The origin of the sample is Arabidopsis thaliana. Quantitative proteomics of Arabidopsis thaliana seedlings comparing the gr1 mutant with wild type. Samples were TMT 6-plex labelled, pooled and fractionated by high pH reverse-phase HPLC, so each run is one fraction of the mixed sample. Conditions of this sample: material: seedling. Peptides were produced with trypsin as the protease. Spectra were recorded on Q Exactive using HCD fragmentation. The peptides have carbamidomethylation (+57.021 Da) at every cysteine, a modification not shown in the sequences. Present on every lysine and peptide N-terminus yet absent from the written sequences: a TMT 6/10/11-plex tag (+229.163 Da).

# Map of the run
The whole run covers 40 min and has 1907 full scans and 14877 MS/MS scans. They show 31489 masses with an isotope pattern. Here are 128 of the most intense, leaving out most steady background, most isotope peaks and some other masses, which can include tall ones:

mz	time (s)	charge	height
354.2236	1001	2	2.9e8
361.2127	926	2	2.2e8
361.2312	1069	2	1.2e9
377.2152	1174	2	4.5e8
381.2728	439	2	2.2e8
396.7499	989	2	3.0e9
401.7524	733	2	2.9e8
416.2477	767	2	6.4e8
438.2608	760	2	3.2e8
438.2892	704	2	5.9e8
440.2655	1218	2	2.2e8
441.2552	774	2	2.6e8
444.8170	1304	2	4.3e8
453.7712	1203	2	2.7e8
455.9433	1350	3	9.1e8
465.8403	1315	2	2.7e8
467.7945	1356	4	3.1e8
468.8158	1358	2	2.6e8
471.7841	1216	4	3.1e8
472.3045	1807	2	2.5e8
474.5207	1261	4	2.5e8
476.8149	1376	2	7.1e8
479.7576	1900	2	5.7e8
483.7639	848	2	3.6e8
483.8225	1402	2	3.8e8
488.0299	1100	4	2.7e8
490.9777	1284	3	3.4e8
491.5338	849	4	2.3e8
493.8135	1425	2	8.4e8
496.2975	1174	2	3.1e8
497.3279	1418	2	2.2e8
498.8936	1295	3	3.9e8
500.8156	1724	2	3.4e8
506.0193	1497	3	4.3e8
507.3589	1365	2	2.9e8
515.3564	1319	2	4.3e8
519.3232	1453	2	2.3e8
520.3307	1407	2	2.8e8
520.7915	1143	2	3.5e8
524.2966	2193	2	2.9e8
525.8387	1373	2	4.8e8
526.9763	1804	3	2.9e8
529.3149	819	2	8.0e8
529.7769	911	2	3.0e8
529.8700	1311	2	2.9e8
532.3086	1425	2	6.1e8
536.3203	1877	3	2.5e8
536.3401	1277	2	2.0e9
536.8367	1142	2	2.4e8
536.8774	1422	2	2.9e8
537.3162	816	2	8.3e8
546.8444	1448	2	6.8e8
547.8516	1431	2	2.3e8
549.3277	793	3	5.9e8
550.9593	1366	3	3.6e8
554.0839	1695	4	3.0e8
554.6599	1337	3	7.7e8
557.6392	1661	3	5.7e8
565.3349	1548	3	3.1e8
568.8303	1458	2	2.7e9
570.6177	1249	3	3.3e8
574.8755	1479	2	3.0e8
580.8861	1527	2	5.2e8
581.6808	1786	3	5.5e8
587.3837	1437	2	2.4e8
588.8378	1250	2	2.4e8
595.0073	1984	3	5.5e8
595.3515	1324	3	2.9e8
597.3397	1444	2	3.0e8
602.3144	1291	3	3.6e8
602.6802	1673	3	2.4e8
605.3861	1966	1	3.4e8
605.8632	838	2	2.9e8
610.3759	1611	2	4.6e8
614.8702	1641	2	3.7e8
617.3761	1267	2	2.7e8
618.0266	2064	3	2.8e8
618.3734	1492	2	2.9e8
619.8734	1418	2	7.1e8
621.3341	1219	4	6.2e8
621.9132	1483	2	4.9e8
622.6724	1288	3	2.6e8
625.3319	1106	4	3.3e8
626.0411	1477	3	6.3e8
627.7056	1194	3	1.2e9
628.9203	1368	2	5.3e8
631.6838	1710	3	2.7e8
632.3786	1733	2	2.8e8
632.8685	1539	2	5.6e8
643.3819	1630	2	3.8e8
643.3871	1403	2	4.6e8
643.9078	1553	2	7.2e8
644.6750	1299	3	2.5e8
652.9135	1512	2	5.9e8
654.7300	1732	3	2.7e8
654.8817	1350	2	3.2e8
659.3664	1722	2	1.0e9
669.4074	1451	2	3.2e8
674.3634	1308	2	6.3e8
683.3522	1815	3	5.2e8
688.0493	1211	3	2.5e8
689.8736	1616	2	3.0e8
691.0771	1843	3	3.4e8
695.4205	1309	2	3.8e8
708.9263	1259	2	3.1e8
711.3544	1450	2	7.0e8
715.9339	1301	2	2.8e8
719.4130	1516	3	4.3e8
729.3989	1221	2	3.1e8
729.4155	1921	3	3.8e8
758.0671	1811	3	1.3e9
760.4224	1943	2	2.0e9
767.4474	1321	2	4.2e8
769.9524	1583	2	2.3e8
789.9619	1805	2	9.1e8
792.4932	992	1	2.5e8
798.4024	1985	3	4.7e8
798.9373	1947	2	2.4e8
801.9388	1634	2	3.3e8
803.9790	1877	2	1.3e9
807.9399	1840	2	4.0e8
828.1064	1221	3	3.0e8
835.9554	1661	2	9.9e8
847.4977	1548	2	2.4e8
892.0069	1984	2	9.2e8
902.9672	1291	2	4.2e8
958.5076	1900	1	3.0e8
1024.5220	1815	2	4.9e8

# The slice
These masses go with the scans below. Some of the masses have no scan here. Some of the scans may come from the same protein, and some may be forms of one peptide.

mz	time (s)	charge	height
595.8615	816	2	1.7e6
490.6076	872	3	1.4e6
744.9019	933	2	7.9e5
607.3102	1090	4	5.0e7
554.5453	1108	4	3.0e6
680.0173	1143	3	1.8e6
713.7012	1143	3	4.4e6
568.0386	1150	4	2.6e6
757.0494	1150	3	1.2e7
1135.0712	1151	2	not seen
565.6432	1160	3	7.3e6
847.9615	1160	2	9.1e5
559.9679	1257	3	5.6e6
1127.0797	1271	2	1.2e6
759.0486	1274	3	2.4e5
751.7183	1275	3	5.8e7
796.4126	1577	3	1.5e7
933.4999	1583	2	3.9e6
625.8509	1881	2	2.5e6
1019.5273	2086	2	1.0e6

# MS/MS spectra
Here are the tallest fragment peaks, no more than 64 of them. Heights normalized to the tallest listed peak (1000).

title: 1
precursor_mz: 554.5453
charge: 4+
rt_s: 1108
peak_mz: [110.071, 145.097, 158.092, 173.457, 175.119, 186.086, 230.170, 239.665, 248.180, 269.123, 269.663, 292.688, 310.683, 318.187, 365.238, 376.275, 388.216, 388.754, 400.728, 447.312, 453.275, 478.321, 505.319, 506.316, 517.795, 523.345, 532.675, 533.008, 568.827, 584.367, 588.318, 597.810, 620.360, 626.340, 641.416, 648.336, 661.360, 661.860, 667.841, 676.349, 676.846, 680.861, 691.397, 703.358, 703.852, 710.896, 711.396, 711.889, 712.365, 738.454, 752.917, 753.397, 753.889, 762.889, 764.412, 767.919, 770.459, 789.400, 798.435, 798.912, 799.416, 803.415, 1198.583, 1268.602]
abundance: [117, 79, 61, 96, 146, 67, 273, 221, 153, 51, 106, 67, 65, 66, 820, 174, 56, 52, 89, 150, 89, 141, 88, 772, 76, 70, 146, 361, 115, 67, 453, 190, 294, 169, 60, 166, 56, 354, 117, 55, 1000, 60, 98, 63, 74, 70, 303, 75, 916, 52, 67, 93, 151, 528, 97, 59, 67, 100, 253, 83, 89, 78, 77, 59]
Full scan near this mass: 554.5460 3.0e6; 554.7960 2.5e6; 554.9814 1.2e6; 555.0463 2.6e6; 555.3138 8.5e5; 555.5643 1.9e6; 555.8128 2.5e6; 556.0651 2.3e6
Annotation: 175.119 = y1 +R; 388.754 = y4^2 +MIK; 453.275 = y5^2 +E; 517.795 = y6^2 +E; 597.810 = y7^2 +C; 648.336 = y8^2 +T; 676.846 = y9^2 +G; 712.365 = y10^2 +A; 762.889 = y11^2 +T; 506.316 = b2 +YL; 620.360 = b3 +N; 691.397 = b4 +A; 158.092 = y1-NH3; 667.841 = y9-H2O^2; 703.358 = y10-H2O^2; 703.852 = y10-NH3^2; 753.889 = y11-H2O^2; 789.400 = y12-H2O^2; 365.238 = a1; 478.321 = a2; 186.086 = internal NA; 230.170 = tag ion
Top hit: YLNATAGTCEEMIKR, probability 50%; alternatively YLNATAGTCEEMLKR, probability 50%
Source protein: Ribulose bisphosphate carboxylase large chain (rbcL, O03042) (or a close relative)

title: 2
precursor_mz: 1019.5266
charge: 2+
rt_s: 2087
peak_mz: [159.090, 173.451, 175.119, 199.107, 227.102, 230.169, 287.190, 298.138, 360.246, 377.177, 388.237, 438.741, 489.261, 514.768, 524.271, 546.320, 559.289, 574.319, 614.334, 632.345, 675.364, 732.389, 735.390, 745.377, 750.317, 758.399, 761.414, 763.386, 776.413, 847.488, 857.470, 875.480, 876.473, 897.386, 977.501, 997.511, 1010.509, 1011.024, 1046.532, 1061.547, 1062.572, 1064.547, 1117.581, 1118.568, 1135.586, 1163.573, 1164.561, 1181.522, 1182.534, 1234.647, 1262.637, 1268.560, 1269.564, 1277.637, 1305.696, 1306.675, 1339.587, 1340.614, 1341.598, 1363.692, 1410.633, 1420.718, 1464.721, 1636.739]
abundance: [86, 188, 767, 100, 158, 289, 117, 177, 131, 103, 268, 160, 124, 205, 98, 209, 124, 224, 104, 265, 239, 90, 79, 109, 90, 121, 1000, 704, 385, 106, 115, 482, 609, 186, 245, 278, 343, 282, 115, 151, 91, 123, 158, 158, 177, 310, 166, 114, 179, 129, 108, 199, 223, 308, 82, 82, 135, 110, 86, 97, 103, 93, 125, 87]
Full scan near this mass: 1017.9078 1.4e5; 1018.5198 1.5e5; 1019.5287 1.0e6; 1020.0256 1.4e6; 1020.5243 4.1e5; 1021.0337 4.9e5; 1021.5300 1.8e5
Annotation: 175.119 = y1 +R; 761.414 = y7; 977.501 = y9 +TD; 1163.573 = y10 +W; 1262.637 = y11 +V; 1363.692 = y12 +T; 1464.721 = y13 +T; 287.190 = b1 +G; 388.237 = b2 +T; 574.319 = b3 +W; 675.364 = b4 +T; 776.413 = b5 +T; 875.480 = b6 +V; 1061.547 = b7 +W; 1277.637 = b9 +TD; 758.399 = b5-H2O; 857.470 = b6-H2O; 360.246 = a2; 546.320 = a3; 847.488 = a6; 1010.509 = precursor-H2O^2; 1011.024 = precursor-NH3^2; 159.090 = imm W; 230.169 = tag ion
Top hit: GTWTTVWTDGLTSLDR, probability 99%
Source protein: Ribulose bisphosphate carboxylase large chain (rbcL, O03042)

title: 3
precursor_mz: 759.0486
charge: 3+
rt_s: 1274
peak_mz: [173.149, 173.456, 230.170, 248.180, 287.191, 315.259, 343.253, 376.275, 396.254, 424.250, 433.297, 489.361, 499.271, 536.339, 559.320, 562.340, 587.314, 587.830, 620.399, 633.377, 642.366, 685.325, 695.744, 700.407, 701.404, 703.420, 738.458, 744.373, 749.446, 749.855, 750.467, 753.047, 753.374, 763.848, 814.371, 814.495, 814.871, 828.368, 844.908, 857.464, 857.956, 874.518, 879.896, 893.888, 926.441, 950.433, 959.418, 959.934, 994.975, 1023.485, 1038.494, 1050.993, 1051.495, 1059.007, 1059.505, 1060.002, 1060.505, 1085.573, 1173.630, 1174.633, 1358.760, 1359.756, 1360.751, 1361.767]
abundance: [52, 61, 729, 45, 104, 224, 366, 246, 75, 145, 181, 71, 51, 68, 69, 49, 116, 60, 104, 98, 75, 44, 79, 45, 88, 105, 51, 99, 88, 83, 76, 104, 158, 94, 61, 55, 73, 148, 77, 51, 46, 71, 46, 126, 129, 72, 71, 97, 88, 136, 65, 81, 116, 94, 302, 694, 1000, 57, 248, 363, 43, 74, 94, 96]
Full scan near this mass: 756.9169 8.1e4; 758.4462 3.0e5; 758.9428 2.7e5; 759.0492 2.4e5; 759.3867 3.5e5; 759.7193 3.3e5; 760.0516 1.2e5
Annotation: 376.275 = y1 +K; 489.361 = y2 +I; 620.399 = y3 +M; 749.446 = y4 +E; 1060.505 = y6 +CE[+21.9819]; 844.908 = y13^2; 926.441 = y14^2 +Y; 994.975 = y15^2 +H; 287.191 = b1 +G; 424.250 = b2 +H; 587.314 = b3 +Y; 700.407 = b4 +L; 763.848 = b12^2; 828.368 = b13^2 +E; 893.888 = b14^2 +M; 950.433 = b15^2 +I; 396.254 = a2; 559.320 = a3; 753.047 = precursor-H2O^3; 753.374 = precursor-NH3^3; 230.170 = tag ion
Top hit: GHYLNATAGTCEEMIK + a sodium ion in place of a proton (+21.982 Da) (site open), probability 45%; alternatively GHYLNATAGTCEEMLK and a sodium ion in place of a proton (+21.982 Da), position not fixed by the fragments, probability 45%
Source protein: Ribulose bisphosphate carboxylase large chain (rbcL, O03042) (or a close relative)

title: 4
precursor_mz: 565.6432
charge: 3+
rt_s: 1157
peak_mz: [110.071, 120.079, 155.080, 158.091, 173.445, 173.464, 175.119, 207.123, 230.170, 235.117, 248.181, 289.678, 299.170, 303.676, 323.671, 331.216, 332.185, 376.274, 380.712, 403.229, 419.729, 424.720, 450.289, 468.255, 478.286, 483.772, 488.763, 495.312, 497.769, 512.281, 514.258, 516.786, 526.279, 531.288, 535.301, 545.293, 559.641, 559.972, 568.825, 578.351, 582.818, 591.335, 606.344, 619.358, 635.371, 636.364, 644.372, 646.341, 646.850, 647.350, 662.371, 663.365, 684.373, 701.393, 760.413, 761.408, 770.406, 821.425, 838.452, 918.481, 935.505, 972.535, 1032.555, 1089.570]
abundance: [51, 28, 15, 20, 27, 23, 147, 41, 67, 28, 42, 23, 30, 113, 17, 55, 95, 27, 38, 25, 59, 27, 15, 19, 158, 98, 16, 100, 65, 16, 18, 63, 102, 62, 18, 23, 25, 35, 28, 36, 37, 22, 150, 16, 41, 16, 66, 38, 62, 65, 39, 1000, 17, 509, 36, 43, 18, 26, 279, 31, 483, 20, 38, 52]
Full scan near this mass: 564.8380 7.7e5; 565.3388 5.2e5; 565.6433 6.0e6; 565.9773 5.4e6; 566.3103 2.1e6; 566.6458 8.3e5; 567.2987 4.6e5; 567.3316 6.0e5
Annotation: 175.119 = y1 +R; 403.229 = y3 +VE; 531.288 = y4 +Q; 644.372 = y5 +I; 701.393 = y6 +G; 838.452 = y7 +H; 419.729 = y7^2; 935.505 = y8 +P; 468.255 = y8^2; 1032.555 = y9 +P; 516.786 = y9^2; 1089.570 = y10 +G; 545.293 = y10^2; 331.216 = b1 +T; 478.286 = b2 +F; 606.344 = b3 +Q; 663.365 = b4 +G; 760.413 = b5 +P; 497.769 = b7^2 +PH; 526.279 = b8^2 +G; 582.818 = b9^2 +I; 646.850 = b10^2 +Q; 158.091 = y1-NH3; 514.258 = y4-NH3; 684.373 = y6-NH3; 821.425 = y7-NH3; 918.481 = y8-NH3; 646.341 = b4-NH3; 488.763 = b7-H2O^2; 450.289 = a2; 578.351 = a3; 635.371 = a4; 559.641 = precursor-H2O^3; 559.972 = precursor-NH3^3; 155.080 = internal GP; 207.123 = internal PH-CO; 235.117 = internal PH; 299.170 = internal GIQ; 110.071 = imm H; 120.079 = imm F; 230.170 = tag ion; 647.350 = b10^2 isotope
Top hit: TFQGPPHGIQVER, probability 99%
Source protein: Ribulose bisphosphate carboxylase large chain (rbcL, O03042)

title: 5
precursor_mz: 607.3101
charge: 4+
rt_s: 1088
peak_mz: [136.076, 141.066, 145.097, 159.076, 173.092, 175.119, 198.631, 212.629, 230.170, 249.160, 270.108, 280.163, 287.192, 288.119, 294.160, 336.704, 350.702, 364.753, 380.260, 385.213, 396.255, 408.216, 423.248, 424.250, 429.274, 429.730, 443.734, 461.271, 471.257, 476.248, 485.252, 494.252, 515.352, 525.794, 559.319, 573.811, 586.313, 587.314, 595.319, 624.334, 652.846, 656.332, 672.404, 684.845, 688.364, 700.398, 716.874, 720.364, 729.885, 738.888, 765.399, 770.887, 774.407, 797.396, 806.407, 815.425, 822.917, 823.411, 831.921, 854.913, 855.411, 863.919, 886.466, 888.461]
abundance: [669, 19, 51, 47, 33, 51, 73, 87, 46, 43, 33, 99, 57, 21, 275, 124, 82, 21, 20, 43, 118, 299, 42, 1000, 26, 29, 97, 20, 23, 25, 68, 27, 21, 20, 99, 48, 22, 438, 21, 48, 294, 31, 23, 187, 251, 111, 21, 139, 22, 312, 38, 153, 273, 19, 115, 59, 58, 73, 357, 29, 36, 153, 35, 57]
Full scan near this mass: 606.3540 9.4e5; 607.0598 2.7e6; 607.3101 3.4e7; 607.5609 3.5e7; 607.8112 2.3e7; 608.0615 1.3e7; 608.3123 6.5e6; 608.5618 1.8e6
Annotation: 175.119 = y1 +R; 461.271 = y5^2; 525.794 = y6^2 +E; 656.332 = y8^2 +TC; 684.845 = y9^2 +G; 720.364 = y10^2 +A; 770.887 = y11^2 +T; 806.407 = y12^2 +A; 863.919 = y13^2 +N[+0.9840]; 287.192 = b1 +G; 424.250 = b2 +H; 212.629 = b2^2; 587.314 = b3 +Y; 294.160 = b3^2; 700.398 = b4 +L; 350.702 = b4^2; 815.425 = b5 +N[+0.9840]; 408.216 = b5^2; 886.466 = b6 +A; 443.734 = b6^2; 515.352 = y2-NH3; 429.274 = y5-CH4SO^2; 624.334 = y8-CH4SO^2; 652.846 = y9-CH4SO^2; 688.364 = y10-CH4SO^2; 738.888 = y11-CH4SO^2; 774.407 = y12-CH4SO^2; 797.396 = y12-H2O^2; 831.921 = y13-CH4SO^2; 854.913 = y13-H2O^2; 855.411 = y13-NH3^2; 485.252 = b7-H2O^2; 396.255 = a2; 559.319 = a3; 672.404 = a4; 141.066 = internal GT-H2O; 145.097 = internal AT-CO; 159.076 = internal GT; 173.092 = internal AT; 270.108 = internal N[+0.9840]AT-H2O; 288.119 = internal N[+0.9840]AT; 136.076 = imm Y; 230.170 = tag ion
Top hit: GHYLN[+0.9840]ATAGTCEEM[+15.9949]IKR, probability 50%; alternatively GHYLN[+0.9840]ATAGTCEEM[+15.9949]LKR, probability 50%
Source protein: Ribulose bisphosphate carboxylase large chain (rbcL, O03042) (or a close relative)

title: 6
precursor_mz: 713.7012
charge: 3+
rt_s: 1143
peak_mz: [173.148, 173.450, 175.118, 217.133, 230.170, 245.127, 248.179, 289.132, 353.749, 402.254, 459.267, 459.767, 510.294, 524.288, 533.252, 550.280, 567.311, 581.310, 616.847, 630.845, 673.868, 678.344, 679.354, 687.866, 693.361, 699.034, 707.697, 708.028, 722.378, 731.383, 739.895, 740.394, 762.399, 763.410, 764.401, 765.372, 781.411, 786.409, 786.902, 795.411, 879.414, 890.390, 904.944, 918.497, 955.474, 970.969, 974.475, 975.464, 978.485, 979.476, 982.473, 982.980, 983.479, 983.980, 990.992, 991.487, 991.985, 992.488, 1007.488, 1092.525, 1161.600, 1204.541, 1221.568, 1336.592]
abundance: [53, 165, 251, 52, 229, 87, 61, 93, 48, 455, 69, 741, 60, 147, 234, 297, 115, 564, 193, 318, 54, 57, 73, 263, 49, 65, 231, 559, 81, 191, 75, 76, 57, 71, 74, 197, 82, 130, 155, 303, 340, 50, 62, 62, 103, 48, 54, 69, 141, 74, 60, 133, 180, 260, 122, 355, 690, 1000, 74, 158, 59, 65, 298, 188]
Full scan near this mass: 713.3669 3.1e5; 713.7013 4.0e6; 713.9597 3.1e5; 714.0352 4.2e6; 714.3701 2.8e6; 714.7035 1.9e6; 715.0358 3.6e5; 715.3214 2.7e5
Annotation: 175.118 = y1 +R; 550.280 = y4 +PFM; 678.344 = y5 +Q; 765.372 = y6 +S; 879.414 = y7 +N; 978.485 = y8 +V; 1092.525 = y9 +N; 1221.568 = y10 +E; 1336.592 = y11 +D; 904.944 = y13^2 +KD; 402.254 = b3^2 +TKD; 459.767 = b4^2 +D; 524.288 = b5^2 +E; 581.310 = b6^2 +N; 630.845 = b7^2 +V; 687.866 = b8^2 +N; 731.383 = b9^2 +S; 795.411 = b10^2 +Q; 289.132 = y2-NH3; 533.252 = y4-NH3; 1204.541 = y10-NH3; 679.354 = b8-NH3^2; 722.378 = b9-H2O^2; 786.409 = b10-H2O^2; 786.902 = b10-NH3^2; 974.475 = b13-NH3^2; 707.697 = precursor-H2O^3; 708.028 = precursor-NH3^3; 217.133 = internal PF-CO; 245.127 = internal PF; 230.170 = tag ion
Top hit: TKDDENVNSQPFMR, probability 99%
Source protein: Ribulose bisphosphate carboxylase large chain (rbcL, O03042) (or a close relative)

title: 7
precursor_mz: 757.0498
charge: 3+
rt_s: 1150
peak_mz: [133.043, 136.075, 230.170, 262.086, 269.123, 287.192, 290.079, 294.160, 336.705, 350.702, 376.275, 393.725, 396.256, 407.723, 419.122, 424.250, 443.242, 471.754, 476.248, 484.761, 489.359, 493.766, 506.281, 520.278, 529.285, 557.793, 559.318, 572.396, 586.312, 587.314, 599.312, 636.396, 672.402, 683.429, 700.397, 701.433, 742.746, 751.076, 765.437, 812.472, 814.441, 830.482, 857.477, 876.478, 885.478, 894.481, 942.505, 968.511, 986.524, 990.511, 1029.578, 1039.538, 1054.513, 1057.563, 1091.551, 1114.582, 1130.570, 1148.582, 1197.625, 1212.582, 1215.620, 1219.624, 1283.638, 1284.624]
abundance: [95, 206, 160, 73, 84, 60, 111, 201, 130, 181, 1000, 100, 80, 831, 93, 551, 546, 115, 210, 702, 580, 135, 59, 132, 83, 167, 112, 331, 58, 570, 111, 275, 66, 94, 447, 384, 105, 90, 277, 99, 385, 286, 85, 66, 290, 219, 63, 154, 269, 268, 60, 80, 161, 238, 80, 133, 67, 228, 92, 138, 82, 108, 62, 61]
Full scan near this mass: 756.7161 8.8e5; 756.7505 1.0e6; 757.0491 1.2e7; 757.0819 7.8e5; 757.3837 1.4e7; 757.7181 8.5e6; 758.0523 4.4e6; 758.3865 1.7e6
Annotation: 376.275 = y1 +K; 489.359 = y2 +I; 636.396 = y3 +M[+15.9949]; 765.437 = y4 +E; 894.481 = y5 +E; 1054.513 = y6 +C; 1212.582 = y8 +GT; 287.192 = b1 +G; 424.250 = b2 +H; 587.314 = b3 +Y; 294.160 = b3^2; 700.397 = b4 +L; 350.702 = b4^2; 814.441 = b5 +N; 407.723 = b5^2; 885.478 = b6 +A; 443.242 = b6^2; 986.524 = b7 +T; 493.766 = b7^2; 1057.563 = b8 +A; 529.285 = b8^2; 1114.582 = b9 +G; 557.793 = b9^2; 1215.620 = b10 +T; 572.396 = y3-CH4SO; 830.482 = y5-CH4SO; 990.511 = y6-CH4SO; 1148.582 = y8-CH4SO; 1219.624 = y9-CH4SO; 968.511 = b7-H2O; 484.761 = b7-H2O^2; 520.278 = b8-H2O^2; 1197.625 = b10-H2O; 599.312 = b10-H2O^2; 396.256 = a2; 559.318 = a3; 672.402 = a4; 857.477 = a6; 262.086 = internal TC; 290.079 = internal CE; 419.122 = internal CEE; 133.043 = imm C(cam); 136.075 = imm Y; 230.170 = tag ion
Top hit: GHYLNATAGTCEEM[+15.9949]IK, probability 50%; alternatively GHYLNATAGTCEEM[+15.9949]LK, probability 50%
Source protein: Ribulose bisphosphate carboxylase large chain (rbcL, O03042) (or a close relative)

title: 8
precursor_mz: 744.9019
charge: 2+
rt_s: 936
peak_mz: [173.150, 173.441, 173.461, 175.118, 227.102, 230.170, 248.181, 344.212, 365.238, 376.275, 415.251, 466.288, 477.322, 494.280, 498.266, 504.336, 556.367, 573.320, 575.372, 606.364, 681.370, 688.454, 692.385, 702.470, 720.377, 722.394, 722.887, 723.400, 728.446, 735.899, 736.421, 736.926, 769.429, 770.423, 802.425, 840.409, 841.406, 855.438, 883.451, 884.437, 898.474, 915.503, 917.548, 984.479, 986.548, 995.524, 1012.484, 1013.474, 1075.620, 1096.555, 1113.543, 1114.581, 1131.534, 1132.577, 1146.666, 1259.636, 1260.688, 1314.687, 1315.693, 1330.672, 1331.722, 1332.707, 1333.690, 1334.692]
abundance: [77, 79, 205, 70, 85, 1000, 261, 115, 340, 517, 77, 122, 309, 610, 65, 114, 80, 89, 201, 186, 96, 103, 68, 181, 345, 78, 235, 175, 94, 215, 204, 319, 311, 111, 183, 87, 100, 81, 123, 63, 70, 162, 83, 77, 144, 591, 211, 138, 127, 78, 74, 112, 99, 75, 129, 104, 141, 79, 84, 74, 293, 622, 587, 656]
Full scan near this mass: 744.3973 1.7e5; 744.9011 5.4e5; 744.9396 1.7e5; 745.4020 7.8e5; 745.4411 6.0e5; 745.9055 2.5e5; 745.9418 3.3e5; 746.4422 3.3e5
Annotation: 376.275 = y1 +K; 477.322 = y2 +T; 606.364 = y3 +E; 769.429 = y4 +Y; 898.474 = y5 +E; 995.524 = y6 +P; 498.266 = y6^2; 494.280 = b2 +YT; 720.377 = b4 +PE; 1012.484 = b6 +YE; 573.320 = b3-H2O; 365.238 = a1; 466.288 = a2; 692.385 = a4; 735.899 = precursor-H2O^2; 230.170 = tag ion
Top hit: YTPEYETK, probability 99%
Source protein: Ribulose bisphosphate carboxylase large chain (rbcL, O03042)

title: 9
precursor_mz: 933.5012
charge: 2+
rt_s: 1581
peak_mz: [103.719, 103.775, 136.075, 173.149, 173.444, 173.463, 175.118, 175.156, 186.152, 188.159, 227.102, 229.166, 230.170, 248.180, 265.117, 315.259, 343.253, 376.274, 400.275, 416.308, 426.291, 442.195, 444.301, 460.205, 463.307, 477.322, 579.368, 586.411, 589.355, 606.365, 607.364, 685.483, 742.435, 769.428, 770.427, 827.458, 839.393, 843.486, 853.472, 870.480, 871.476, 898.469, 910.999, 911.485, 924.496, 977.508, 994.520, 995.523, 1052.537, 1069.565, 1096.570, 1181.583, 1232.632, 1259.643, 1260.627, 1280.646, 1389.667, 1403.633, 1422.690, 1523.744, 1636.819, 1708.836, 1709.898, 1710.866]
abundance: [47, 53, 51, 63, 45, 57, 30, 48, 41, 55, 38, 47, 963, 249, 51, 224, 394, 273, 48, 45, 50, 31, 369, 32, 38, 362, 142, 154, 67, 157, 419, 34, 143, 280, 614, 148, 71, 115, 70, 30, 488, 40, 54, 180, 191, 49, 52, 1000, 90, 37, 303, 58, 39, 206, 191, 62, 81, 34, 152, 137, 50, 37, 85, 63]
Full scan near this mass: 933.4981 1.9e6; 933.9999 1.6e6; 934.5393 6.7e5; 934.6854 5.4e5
Compared with scan 8, the neutral mass is about 377.20 Da heavier. Shared peaks include scan 8's y1, y2, y3, y4, y5 and y6. Moved by the same mass: that scan's b2 to 871.476 (b5 here), b6 to 1389.667 (b9 here).
Annotation: 376.274 = y1 +K; 477.322 = y2 +T; 606.365 = y3 +E; 769.428 = y4 +Y; 898.469 = y5 +E; 995.523 = y6 +P; 1096.570 = y7 +T; 1259.643 = y8 +Y; 1422.690 = y9 +Y; 1523.744 = y10 +T; 343.253 = b1 +L; 444.301 = b2 +T; 607.364 = b3 +Y; 770.427 = b4 +Y; 871.476 = b5 +T; 1260.627 = b8 +PEY; 1389.667 = b9 +E; 977.508 = y6-H2O; 426.291 = b2-H2O; 589.355 = b3-H2O; 315.259 = a1; 416.308 = a2; 579.368 = a3; 742.435 = a4; 1232.632 = a8; 924.496 = precursor-H2O^2; 227.102 = internal PE; 265.117 = internal TY; 136.075 = imm Y; 230.170 = tag ion
Top hit: LTYYTPEYETK, probability 99%
Source protein: Ribulose bisphosphate carboxylase large chain (rbcL, O03042)

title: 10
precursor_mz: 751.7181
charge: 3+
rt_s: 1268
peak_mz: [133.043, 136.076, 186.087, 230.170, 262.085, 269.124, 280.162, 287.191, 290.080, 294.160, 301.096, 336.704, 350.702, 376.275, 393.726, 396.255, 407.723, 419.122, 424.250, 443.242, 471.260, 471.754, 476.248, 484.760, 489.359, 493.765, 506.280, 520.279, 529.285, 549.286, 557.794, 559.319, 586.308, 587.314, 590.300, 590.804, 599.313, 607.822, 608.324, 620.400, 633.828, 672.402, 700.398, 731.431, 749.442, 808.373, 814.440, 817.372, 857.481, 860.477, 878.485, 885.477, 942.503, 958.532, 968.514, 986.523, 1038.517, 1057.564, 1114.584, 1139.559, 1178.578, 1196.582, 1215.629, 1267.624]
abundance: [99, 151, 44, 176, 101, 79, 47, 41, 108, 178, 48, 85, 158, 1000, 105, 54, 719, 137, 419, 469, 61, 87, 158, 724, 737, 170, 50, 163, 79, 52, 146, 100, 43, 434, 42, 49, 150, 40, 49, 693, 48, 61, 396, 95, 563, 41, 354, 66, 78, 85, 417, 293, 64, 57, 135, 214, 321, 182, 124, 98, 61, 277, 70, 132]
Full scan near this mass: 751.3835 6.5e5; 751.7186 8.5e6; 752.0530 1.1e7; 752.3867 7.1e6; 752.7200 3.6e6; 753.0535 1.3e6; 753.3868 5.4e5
Annotation: 376.275 = y1 +K; 489.359 = y2 +I; 620.400 = y3 +M; 749.442 = y4 +E; 878.485 = y5 +E; 1038.517 = y6 +C; 1139.559 = y7 +T; 1196.582 = y8 +G; 1267.624 = y9 +A; 287.191 = b1 +G; 424.250 = b2 +H; 587.314 = b3 +Y; 294.160 = b3^2; 700.398 = b4 +L; 350.702 = b4^2; 814.440 = b5 +N; 407.723 = b5^2; 885.477 = b6 +A; 443.242 = b6^2; 986.523 = b7 +T; 493.765 = b7^2; 1057.564 = b8 +A; 529.285 = b8^2; 1114.584 = b9 +G; 557.794 = b9^2; 1215.629 = b10 +T; 608.324 = b10^2; 817.372 = b13^2 +CEE; 731.431 = y4-H2O; 860.477 = y5-H2O; 1178.578 = y8-H2O; 968.514 = b7-H2O; 484.760 = b7-H2O^2; 520.279 = b8-H2O^2; 549.286 = b9-NH3^2; 599.313 = b10-H2O^2; 808.373 = b13-H2O^2; 396.255 = a2; 559.319 = a3; 672.402 = a4; 857.481 = a6; 958.532 = a7; 186.087 = internal NA; 262.085 = internal TC; 290.080 = internal CE; 419.122 = internal CEE; 133.043 = imm C(cam); 136.076 = imm Y; 230.170 = tag ion
Top hit: GHYLNATAGTCEEMIK, probability 50%; alternatively GHYLNATAGTCEEMLK, probability 50%
Source protein: Ribulose bisphosphate carboxylase large chain (rbcL, O03042) (or a close relative)

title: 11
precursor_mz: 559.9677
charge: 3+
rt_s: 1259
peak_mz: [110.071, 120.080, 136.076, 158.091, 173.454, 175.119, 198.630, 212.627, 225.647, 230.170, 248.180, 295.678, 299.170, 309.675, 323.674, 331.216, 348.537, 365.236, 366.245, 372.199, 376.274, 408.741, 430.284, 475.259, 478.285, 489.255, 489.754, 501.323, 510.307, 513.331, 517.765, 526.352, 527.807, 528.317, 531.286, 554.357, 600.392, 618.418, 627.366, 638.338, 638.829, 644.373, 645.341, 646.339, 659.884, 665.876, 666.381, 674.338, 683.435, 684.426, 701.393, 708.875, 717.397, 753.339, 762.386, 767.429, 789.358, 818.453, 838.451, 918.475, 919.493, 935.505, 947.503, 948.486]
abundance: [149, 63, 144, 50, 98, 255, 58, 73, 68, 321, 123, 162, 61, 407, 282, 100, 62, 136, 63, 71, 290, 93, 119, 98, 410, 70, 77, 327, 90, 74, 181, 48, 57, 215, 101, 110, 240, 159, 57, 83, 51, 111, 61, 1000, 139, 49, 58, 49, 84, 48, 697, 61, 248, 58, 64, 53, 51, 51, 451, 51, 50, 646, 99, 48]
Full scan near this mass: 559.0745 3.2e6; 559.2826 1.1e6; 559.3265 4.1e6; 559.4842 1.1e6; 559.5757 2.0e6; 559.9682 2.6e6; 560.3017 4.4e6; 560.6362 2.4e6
Against scan 4, this peptide measures about 17.03 Da lighter. Shared peaks include that scan's b1, b2, y1, y4, y5, y6, y7 and y8. Moved by the same mass, divided by the ion's charge: that scan's b4 to 646.339, b7^2 to 489.255, b8^2 to 517.765, b10^2 to 638.338.
Annotation: 175.119 = y1 +R; 531.286 = y4 +QVE; 644.373 = y5 +I; 701.393 = y6 +G; 838.451 = y7 +H; 935.505 = y8 +P; 674.338 = y12^2; 331.216 = b1 +T; 478.285 = b2 +F; 646.339 = b4 +Q[-17.0265]G; 489.255 = b7^2 +PPH; 517.765 = b8^2 +G; 638.338 = b10^2 +IQ; 158.091 = y1-NH3; 918.475 = y8-NH3; 299.170 = internal GIQ; 110.071 = imm H; 120.080 = imm F; 230.170 = tag ion; 489.754 = b7^2 isotope
Top hit: TFQ[-17.0265]GPPHGIQVER, probability 75%
Source protein: Ribulose bisphosphate carboxylase large chain (rbcL, O03042), if the peptide is right

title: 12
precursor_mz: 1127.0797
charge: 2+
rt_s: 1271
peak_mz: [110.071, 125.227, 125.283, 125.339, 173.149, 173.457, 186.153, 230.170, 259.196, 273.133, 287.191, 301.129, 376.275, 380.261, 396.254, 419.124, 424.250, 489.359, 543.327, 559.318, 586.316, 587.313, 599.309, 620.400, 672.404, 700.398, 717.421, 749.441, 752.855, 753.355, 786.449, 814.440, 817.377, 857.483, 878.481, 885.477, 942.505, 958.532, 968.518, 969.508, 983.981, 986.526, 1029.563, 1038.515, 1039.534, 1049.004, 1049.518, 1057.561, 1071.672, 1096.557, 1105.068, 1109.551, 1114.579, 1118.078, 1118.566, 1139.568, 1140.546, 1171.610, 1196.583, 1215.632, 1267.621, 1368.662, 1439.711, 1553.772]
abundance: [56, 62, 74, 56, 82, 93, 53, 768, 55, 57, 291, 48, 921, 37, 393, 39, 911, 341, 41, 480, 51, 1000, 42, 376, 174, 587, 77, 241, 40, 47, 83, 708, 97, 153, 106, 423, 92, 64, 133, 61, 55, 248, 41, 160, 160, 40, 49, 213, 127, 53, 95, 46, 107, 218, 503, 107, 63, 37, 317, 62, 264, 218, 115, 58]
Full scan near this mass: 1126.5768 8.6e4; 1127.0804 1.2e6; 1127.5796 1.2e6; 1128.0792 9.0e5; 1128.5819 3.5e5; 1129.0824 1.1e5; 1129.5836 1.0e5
Annotation: 376.275 = y1 +K; 489.359 = y2 +I; 620.400 = y3 +M; 749.441 = y4 +E; 878.481 = y5 +E; 1038.515 = y6 +C; 1139.568 = y7 +T; 1196.583 = y8 +G; 1267.621 = y9 +A; 1368.662 = y10 +T; 1439.711 = y11 +A; 983.981 = y15^2; 287.191 = b1 +G; 424.250 = b2 +H; 587.313 = b3 +Y; 700.398 = b4 +L; 814.440 = b5 +N; 885.477 = b6 +A; 986.526 = b7 +T; 1057.561 = b8 +A; 1114.579 = b9 +G; 1215.632 = b10 +T; 752.855 = b12^2 +CE; 817.377 = b13^2 +E; 968.518 = b7-H2O; 599.309 = b10-H2O^2; 259.196 = a1; 396.254 = a2; 559.318 = a3; 672.404 = a4; 786.449 = a5; 857.483 = a6; 958.532 = a7; 1029.563 = a8; 1118.566 = precursor-NH3^2; 273.133 = internal HY-CO; 301.129 = internal HY; 419.124 = internal CEE; 110.071 = imm H; 230.170 = tag ion; 753.355 = b12^2 isotope
Top hit: GHYLNATAGTCEEMIK, probability 45%; alternatively GHYLNATAGTCEEMLK, probability 45%
Source protein: Ribulose bisphosphate carboxylase large chain (rbcL, O03042) (or a close relative)

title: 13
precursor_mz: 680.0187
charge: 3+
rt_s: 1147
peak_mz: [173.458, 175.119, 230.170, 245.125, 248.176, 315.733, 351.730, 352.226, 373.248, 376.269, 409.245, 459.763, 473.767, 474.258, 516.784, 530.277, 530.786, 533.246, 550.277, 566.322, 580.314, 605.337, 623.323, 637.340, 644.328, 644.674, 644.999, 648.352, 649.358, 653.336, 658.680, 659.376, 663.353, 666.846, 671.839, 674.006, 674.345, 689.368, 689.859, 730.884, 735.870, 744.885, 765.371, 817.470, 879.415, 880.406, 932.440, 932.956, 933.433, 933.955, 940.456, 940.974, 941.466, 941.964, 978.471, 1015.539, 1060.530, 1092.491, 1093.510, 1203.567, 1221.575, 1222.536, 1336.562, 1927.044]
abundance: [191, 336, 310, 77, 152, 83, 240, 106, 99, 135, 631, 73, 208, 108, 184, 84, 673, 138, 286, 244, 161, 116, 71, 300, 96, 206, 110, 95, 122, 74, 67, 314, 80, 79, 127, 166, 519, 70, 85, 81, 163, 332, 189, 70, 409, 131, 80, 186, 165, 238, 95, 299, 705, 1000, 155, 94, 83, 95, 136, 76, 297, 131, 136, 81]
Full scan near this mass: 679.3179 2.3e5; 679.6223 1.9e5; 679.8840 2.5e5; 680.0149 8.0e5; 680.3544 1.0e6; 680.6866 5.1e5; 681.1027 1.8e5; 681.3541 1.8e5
Relative to scan 6, this peptide measures about 101.05 Da lighter. The two peak together, so the shorter may have broken off the longer in the ion source. Shared peaks include scan 6's y1, y4, y6, y7, y8 and y10. Shifted by that mass, divided by the ion's charge: that scan's b3^2 to 351.730 (b2^2 here), b4^2 to 409.245 (b3^2 here), b5^2 to 473.767 (b4^2 here), b6^2 to 530.786 (b5^2 here), b7^2 to 580.314 (b6^2 here).
Annotation: 175.119 = y1 +R; 550.277 = y4 +PFM; 765.371 = y6 +SQ; 879.415 = y7 +N; 978.471 = y8 +V; 1221.575 = y10 +EN; 351.730 = b2^2 +KD; 817.470 = b3 +D; 409.245 = b3^2; 473.767 = b4^2 +E; 530.786 = b5^2 +N; 580.314 = b6^2 +V; 637.340 = b7^2 +N; 744.885 = b9^2 +SQ; 533.246 = y4-NH3; 1203.567 = y10-H2O; 735.870 = b9-H2O^2; 674.006 = precursor-H2O^3; 674.345 = precursor-NH3^3; 245.125 = internal PF; 230.170 = tag ion
Top hit: KDDENVNSQPFMR, probability 99%
Source protein: Ribulose bisphosphate carboxylase large chain (rbcL, O03042) (or a close relative)

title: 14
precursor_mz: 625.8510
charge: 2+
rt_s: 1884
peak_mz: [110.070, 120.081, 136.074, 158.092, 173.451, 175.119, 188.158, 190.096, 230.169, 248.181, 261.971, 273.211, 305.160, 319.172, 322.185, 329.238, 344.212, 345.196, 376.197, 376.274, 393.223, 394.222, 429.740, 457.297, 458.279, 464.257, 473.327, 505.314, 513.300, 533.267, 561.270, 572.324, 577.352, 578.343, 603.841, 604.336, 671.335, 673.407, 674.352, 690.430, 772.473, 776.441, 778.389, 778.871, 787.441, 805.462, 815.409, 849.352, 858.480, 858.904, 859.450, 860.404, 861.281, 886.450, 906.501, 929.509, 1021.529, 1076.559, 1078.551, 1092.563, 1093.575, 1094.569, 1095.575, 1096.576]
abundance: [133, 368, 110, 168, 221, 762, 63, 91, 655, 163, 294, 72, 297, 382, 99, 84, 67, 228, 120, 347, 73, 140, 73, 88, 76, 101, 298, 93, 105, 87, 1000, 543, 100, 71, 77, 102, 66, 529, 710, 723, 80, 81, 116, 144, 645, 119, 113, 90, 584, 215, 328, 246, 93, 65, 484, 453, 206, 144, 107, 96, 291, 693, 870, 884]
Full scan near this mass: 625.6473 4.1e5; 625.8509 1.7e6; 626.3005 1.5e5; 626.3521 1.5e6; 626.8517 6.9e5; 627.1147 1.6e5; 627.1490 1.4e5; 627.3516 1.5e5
Annotation: 175.119 = y1 +R; 322.185 = y2 +F; 393.223 = y3 +A; 464.257 = y4 +A; 577.352 = y5 +L; 690.430 = y6 +I; 805.462 = y7 +D; 906.501 = y8 +T; 345.196 = b1 +D; 561.270 = b3 +TD; 674.352 = b4 +I; 787.441 = b5 +L; 858.480 = b6 +A; 929.509 = b7 +A; 158.092 = y1-NH3; 305.160 = y2-NH3; 376.197 = y3-NH3; 673.407 = y6-NH3; 394.222 = y7-H2O^2; 533.267 = a3; 120.081 = imm F; 230.169 = tag ion
Top hit: DTDILAAFR, probability 99%
Source protein: Ribulose bisphosphate carboxylase large chain (rbcL, O03042)

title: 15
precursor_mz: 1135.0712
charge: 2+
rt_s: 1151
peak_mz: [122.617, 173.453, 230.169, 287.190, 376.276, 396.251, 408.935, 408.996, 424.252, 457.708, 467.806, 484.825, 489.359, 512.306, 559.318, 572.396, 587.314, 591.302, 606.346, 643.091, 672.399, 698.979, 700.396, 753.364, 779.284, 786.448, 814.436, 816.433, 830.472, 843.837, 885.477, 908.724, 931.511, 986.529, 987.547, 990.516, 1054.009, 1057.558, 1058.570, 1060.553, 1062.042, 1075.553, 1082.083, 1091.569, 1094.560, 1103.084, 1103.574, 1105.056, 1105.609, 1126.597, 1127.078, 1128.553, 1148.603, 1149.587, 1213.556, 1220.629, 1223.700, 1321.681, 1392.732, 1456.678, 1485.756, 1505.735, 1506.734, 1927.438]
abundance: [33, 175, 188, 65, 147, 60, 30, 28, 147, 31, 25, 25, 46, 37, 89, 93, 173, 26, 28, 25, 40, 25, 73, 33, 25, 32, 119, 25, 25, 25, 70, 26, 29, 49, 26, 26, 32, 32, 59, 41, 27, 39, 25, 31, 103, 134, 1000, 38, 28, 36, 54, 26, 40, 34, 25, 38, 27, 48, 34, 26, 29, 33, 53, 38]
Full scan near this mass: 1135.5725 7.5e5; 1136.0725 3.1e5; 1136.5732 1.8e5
Annotation: 376.276 = y1 +K; 489.359 = y2 +I; 287.190 = b1 +G; 424.252 = b2 +H; 587.314 = b3 +Y; 700.396 = b4 +L; 814.436 = b5 +N; 885.477 = b6 +A; 986.529 = b7 +T; 1057.558 = b8 +A; 572.396 = y3-CH4SO; 990.516 = y6-CH4SO; 396.251 = a2; 559.318 = a3; 672.399 = a4; 786.448 = a5; 230.169 = tag ion
Top hit: GHYLNATAGTCEEM[+15.9949]IK, probability 50%; alternatively GHYLNATAGTCEEM[+15.9949]LK, probability 50%
Source protein: Ribulose bisphosphate carboxylase large chain (rbcL, O03042) (or a close relative)

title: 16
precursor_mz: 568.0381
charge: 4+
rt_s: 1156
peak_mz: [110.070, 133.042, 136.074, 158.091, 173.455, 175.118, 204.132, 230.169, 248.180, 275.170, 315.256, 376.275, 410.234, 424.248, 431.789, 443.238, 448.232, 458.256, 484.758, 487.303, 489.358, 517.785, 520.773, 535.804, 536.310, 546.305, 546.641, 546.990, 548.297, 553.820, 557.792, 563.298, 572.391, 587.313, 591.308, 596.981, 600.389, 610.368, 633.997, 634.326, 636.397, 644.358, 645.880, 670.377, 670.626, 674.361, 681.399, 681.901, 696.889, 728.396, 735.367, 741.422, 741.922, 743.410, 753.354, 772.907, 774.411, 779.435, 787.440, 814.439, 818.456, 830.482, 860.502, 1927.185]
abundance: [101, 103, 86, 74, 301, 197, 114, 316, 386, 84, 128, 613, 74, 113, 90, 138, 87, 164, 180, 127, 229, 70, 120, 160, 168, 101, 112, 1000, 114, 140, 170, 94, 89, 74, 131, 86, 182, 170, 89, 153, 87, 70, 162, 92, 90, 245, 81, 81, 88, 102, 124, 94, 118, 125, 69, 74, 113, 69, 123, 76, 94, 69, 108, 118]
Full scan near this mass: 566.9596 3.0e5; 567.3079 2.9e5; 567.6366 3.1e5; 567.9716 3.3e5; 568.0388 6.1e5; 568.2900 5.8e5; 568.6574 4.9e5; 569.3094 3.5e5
Annotation: 376.275 = y1 +K; 489.358 = y2 +I; 636.397 = y3 +M[+15.9949]; 424.248 = b2 +GH; 587.313 = b3 +Y; 814.439 = b5 +LN; 443.238 = b6^2 +A; 557.792 = b9^2 +TAG; 572.391 = y3-CH4SO; 830.482 = y5-CH4SO; 484.758 = b7-H2O^2; 520.773 = b8-NH3^2; 110.070 = imm H; 133.042 = imm C(cam); 136.074 = imm Y; 230.169 = tag ion
Top hit: GHYLNATAGTCEEM[+15.9949]IK, probability 50%; alternatively GHYLNATAGTCEEM[+15.9949]LK, probability 50%
Source protein: Ribulose bisphosphate carboxylase large chain (rbcL, O03042) (or a close relative)

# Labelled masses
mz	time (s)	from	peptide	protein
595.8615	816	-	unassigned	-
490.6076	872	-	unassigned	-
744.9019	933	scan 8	YTPEYETK	rbcL
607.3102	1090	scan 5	GHYLN[+0.9840]ATAGTCEEM[+15.9949]IKR (I or L uncertain)	rbcL (or a close relative)
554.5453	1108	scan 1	YLNATAGTCEEMIKR (I or L uncertain)	rbcL (or a close relative)
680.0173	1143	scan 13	KDDENVNSQPFMR	rbcL (or a close relative)
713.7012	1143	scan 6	TKDDENVNSQPFMR	rbcL (or a close relative)
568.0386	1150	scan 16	GHYLNATAGTCEEM[+15.9949]IK (I or L uncertain)	rbcL (or a close relative)
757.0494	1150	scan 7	GHYLNATAGTCEEM[+15.9949]IK (I or L uncertain)	rbcL (or a close relative)
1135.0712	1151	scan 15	GHYLNATAGTCEEM[+15.9949]IK (I or L uncertain)	rbcL (or a close relative)
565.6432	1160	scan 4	TFQGPPHGIQVER	rbcL
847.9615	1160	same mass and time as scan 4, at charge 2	TFQGPPHGIQVER	rbcL
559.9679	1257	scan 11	TFQ[-17.0265]GPPHGIQVER (uncertain)	rbcL, if the peptide is right
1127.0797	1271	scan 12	GHYLNATAGTCEEMIK (I or L uncertain)	rbcL (or a close relative)
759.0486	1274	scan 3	GHYLNATAGTCEEMIK and a sodium ion in place of a proton (+21.982 Da), position not fixed by the fragments (I or L uncertain)	rbcL (or a close relative)
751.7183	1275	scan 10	GHYLNATAGTCEEMIK (I or L uncertain)	rbcL (or a close relative)
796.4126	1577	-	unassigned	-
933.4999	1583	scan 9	LTYYTPEYETK	rbcL
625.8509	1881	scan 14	DTDILAAFR	rbcL
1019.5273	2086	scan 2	GTWTTVWTDGLTSLDR	rbcL

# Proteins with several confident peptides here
- Scans 1, 2, 3, 4, 5, 6, 7, 8, 9, 10, 12, 13, 14, 15 and 16: 10 peptides of Ribulose bisphosphate carboxylase large chain (rbcL, O03042). These scans cover residues 22-41, 64-79, 147-159, 200-213 and 237-253 of its 479 residues. 5 of the peptides could also come from a close relative. Scan 11 may belong here too.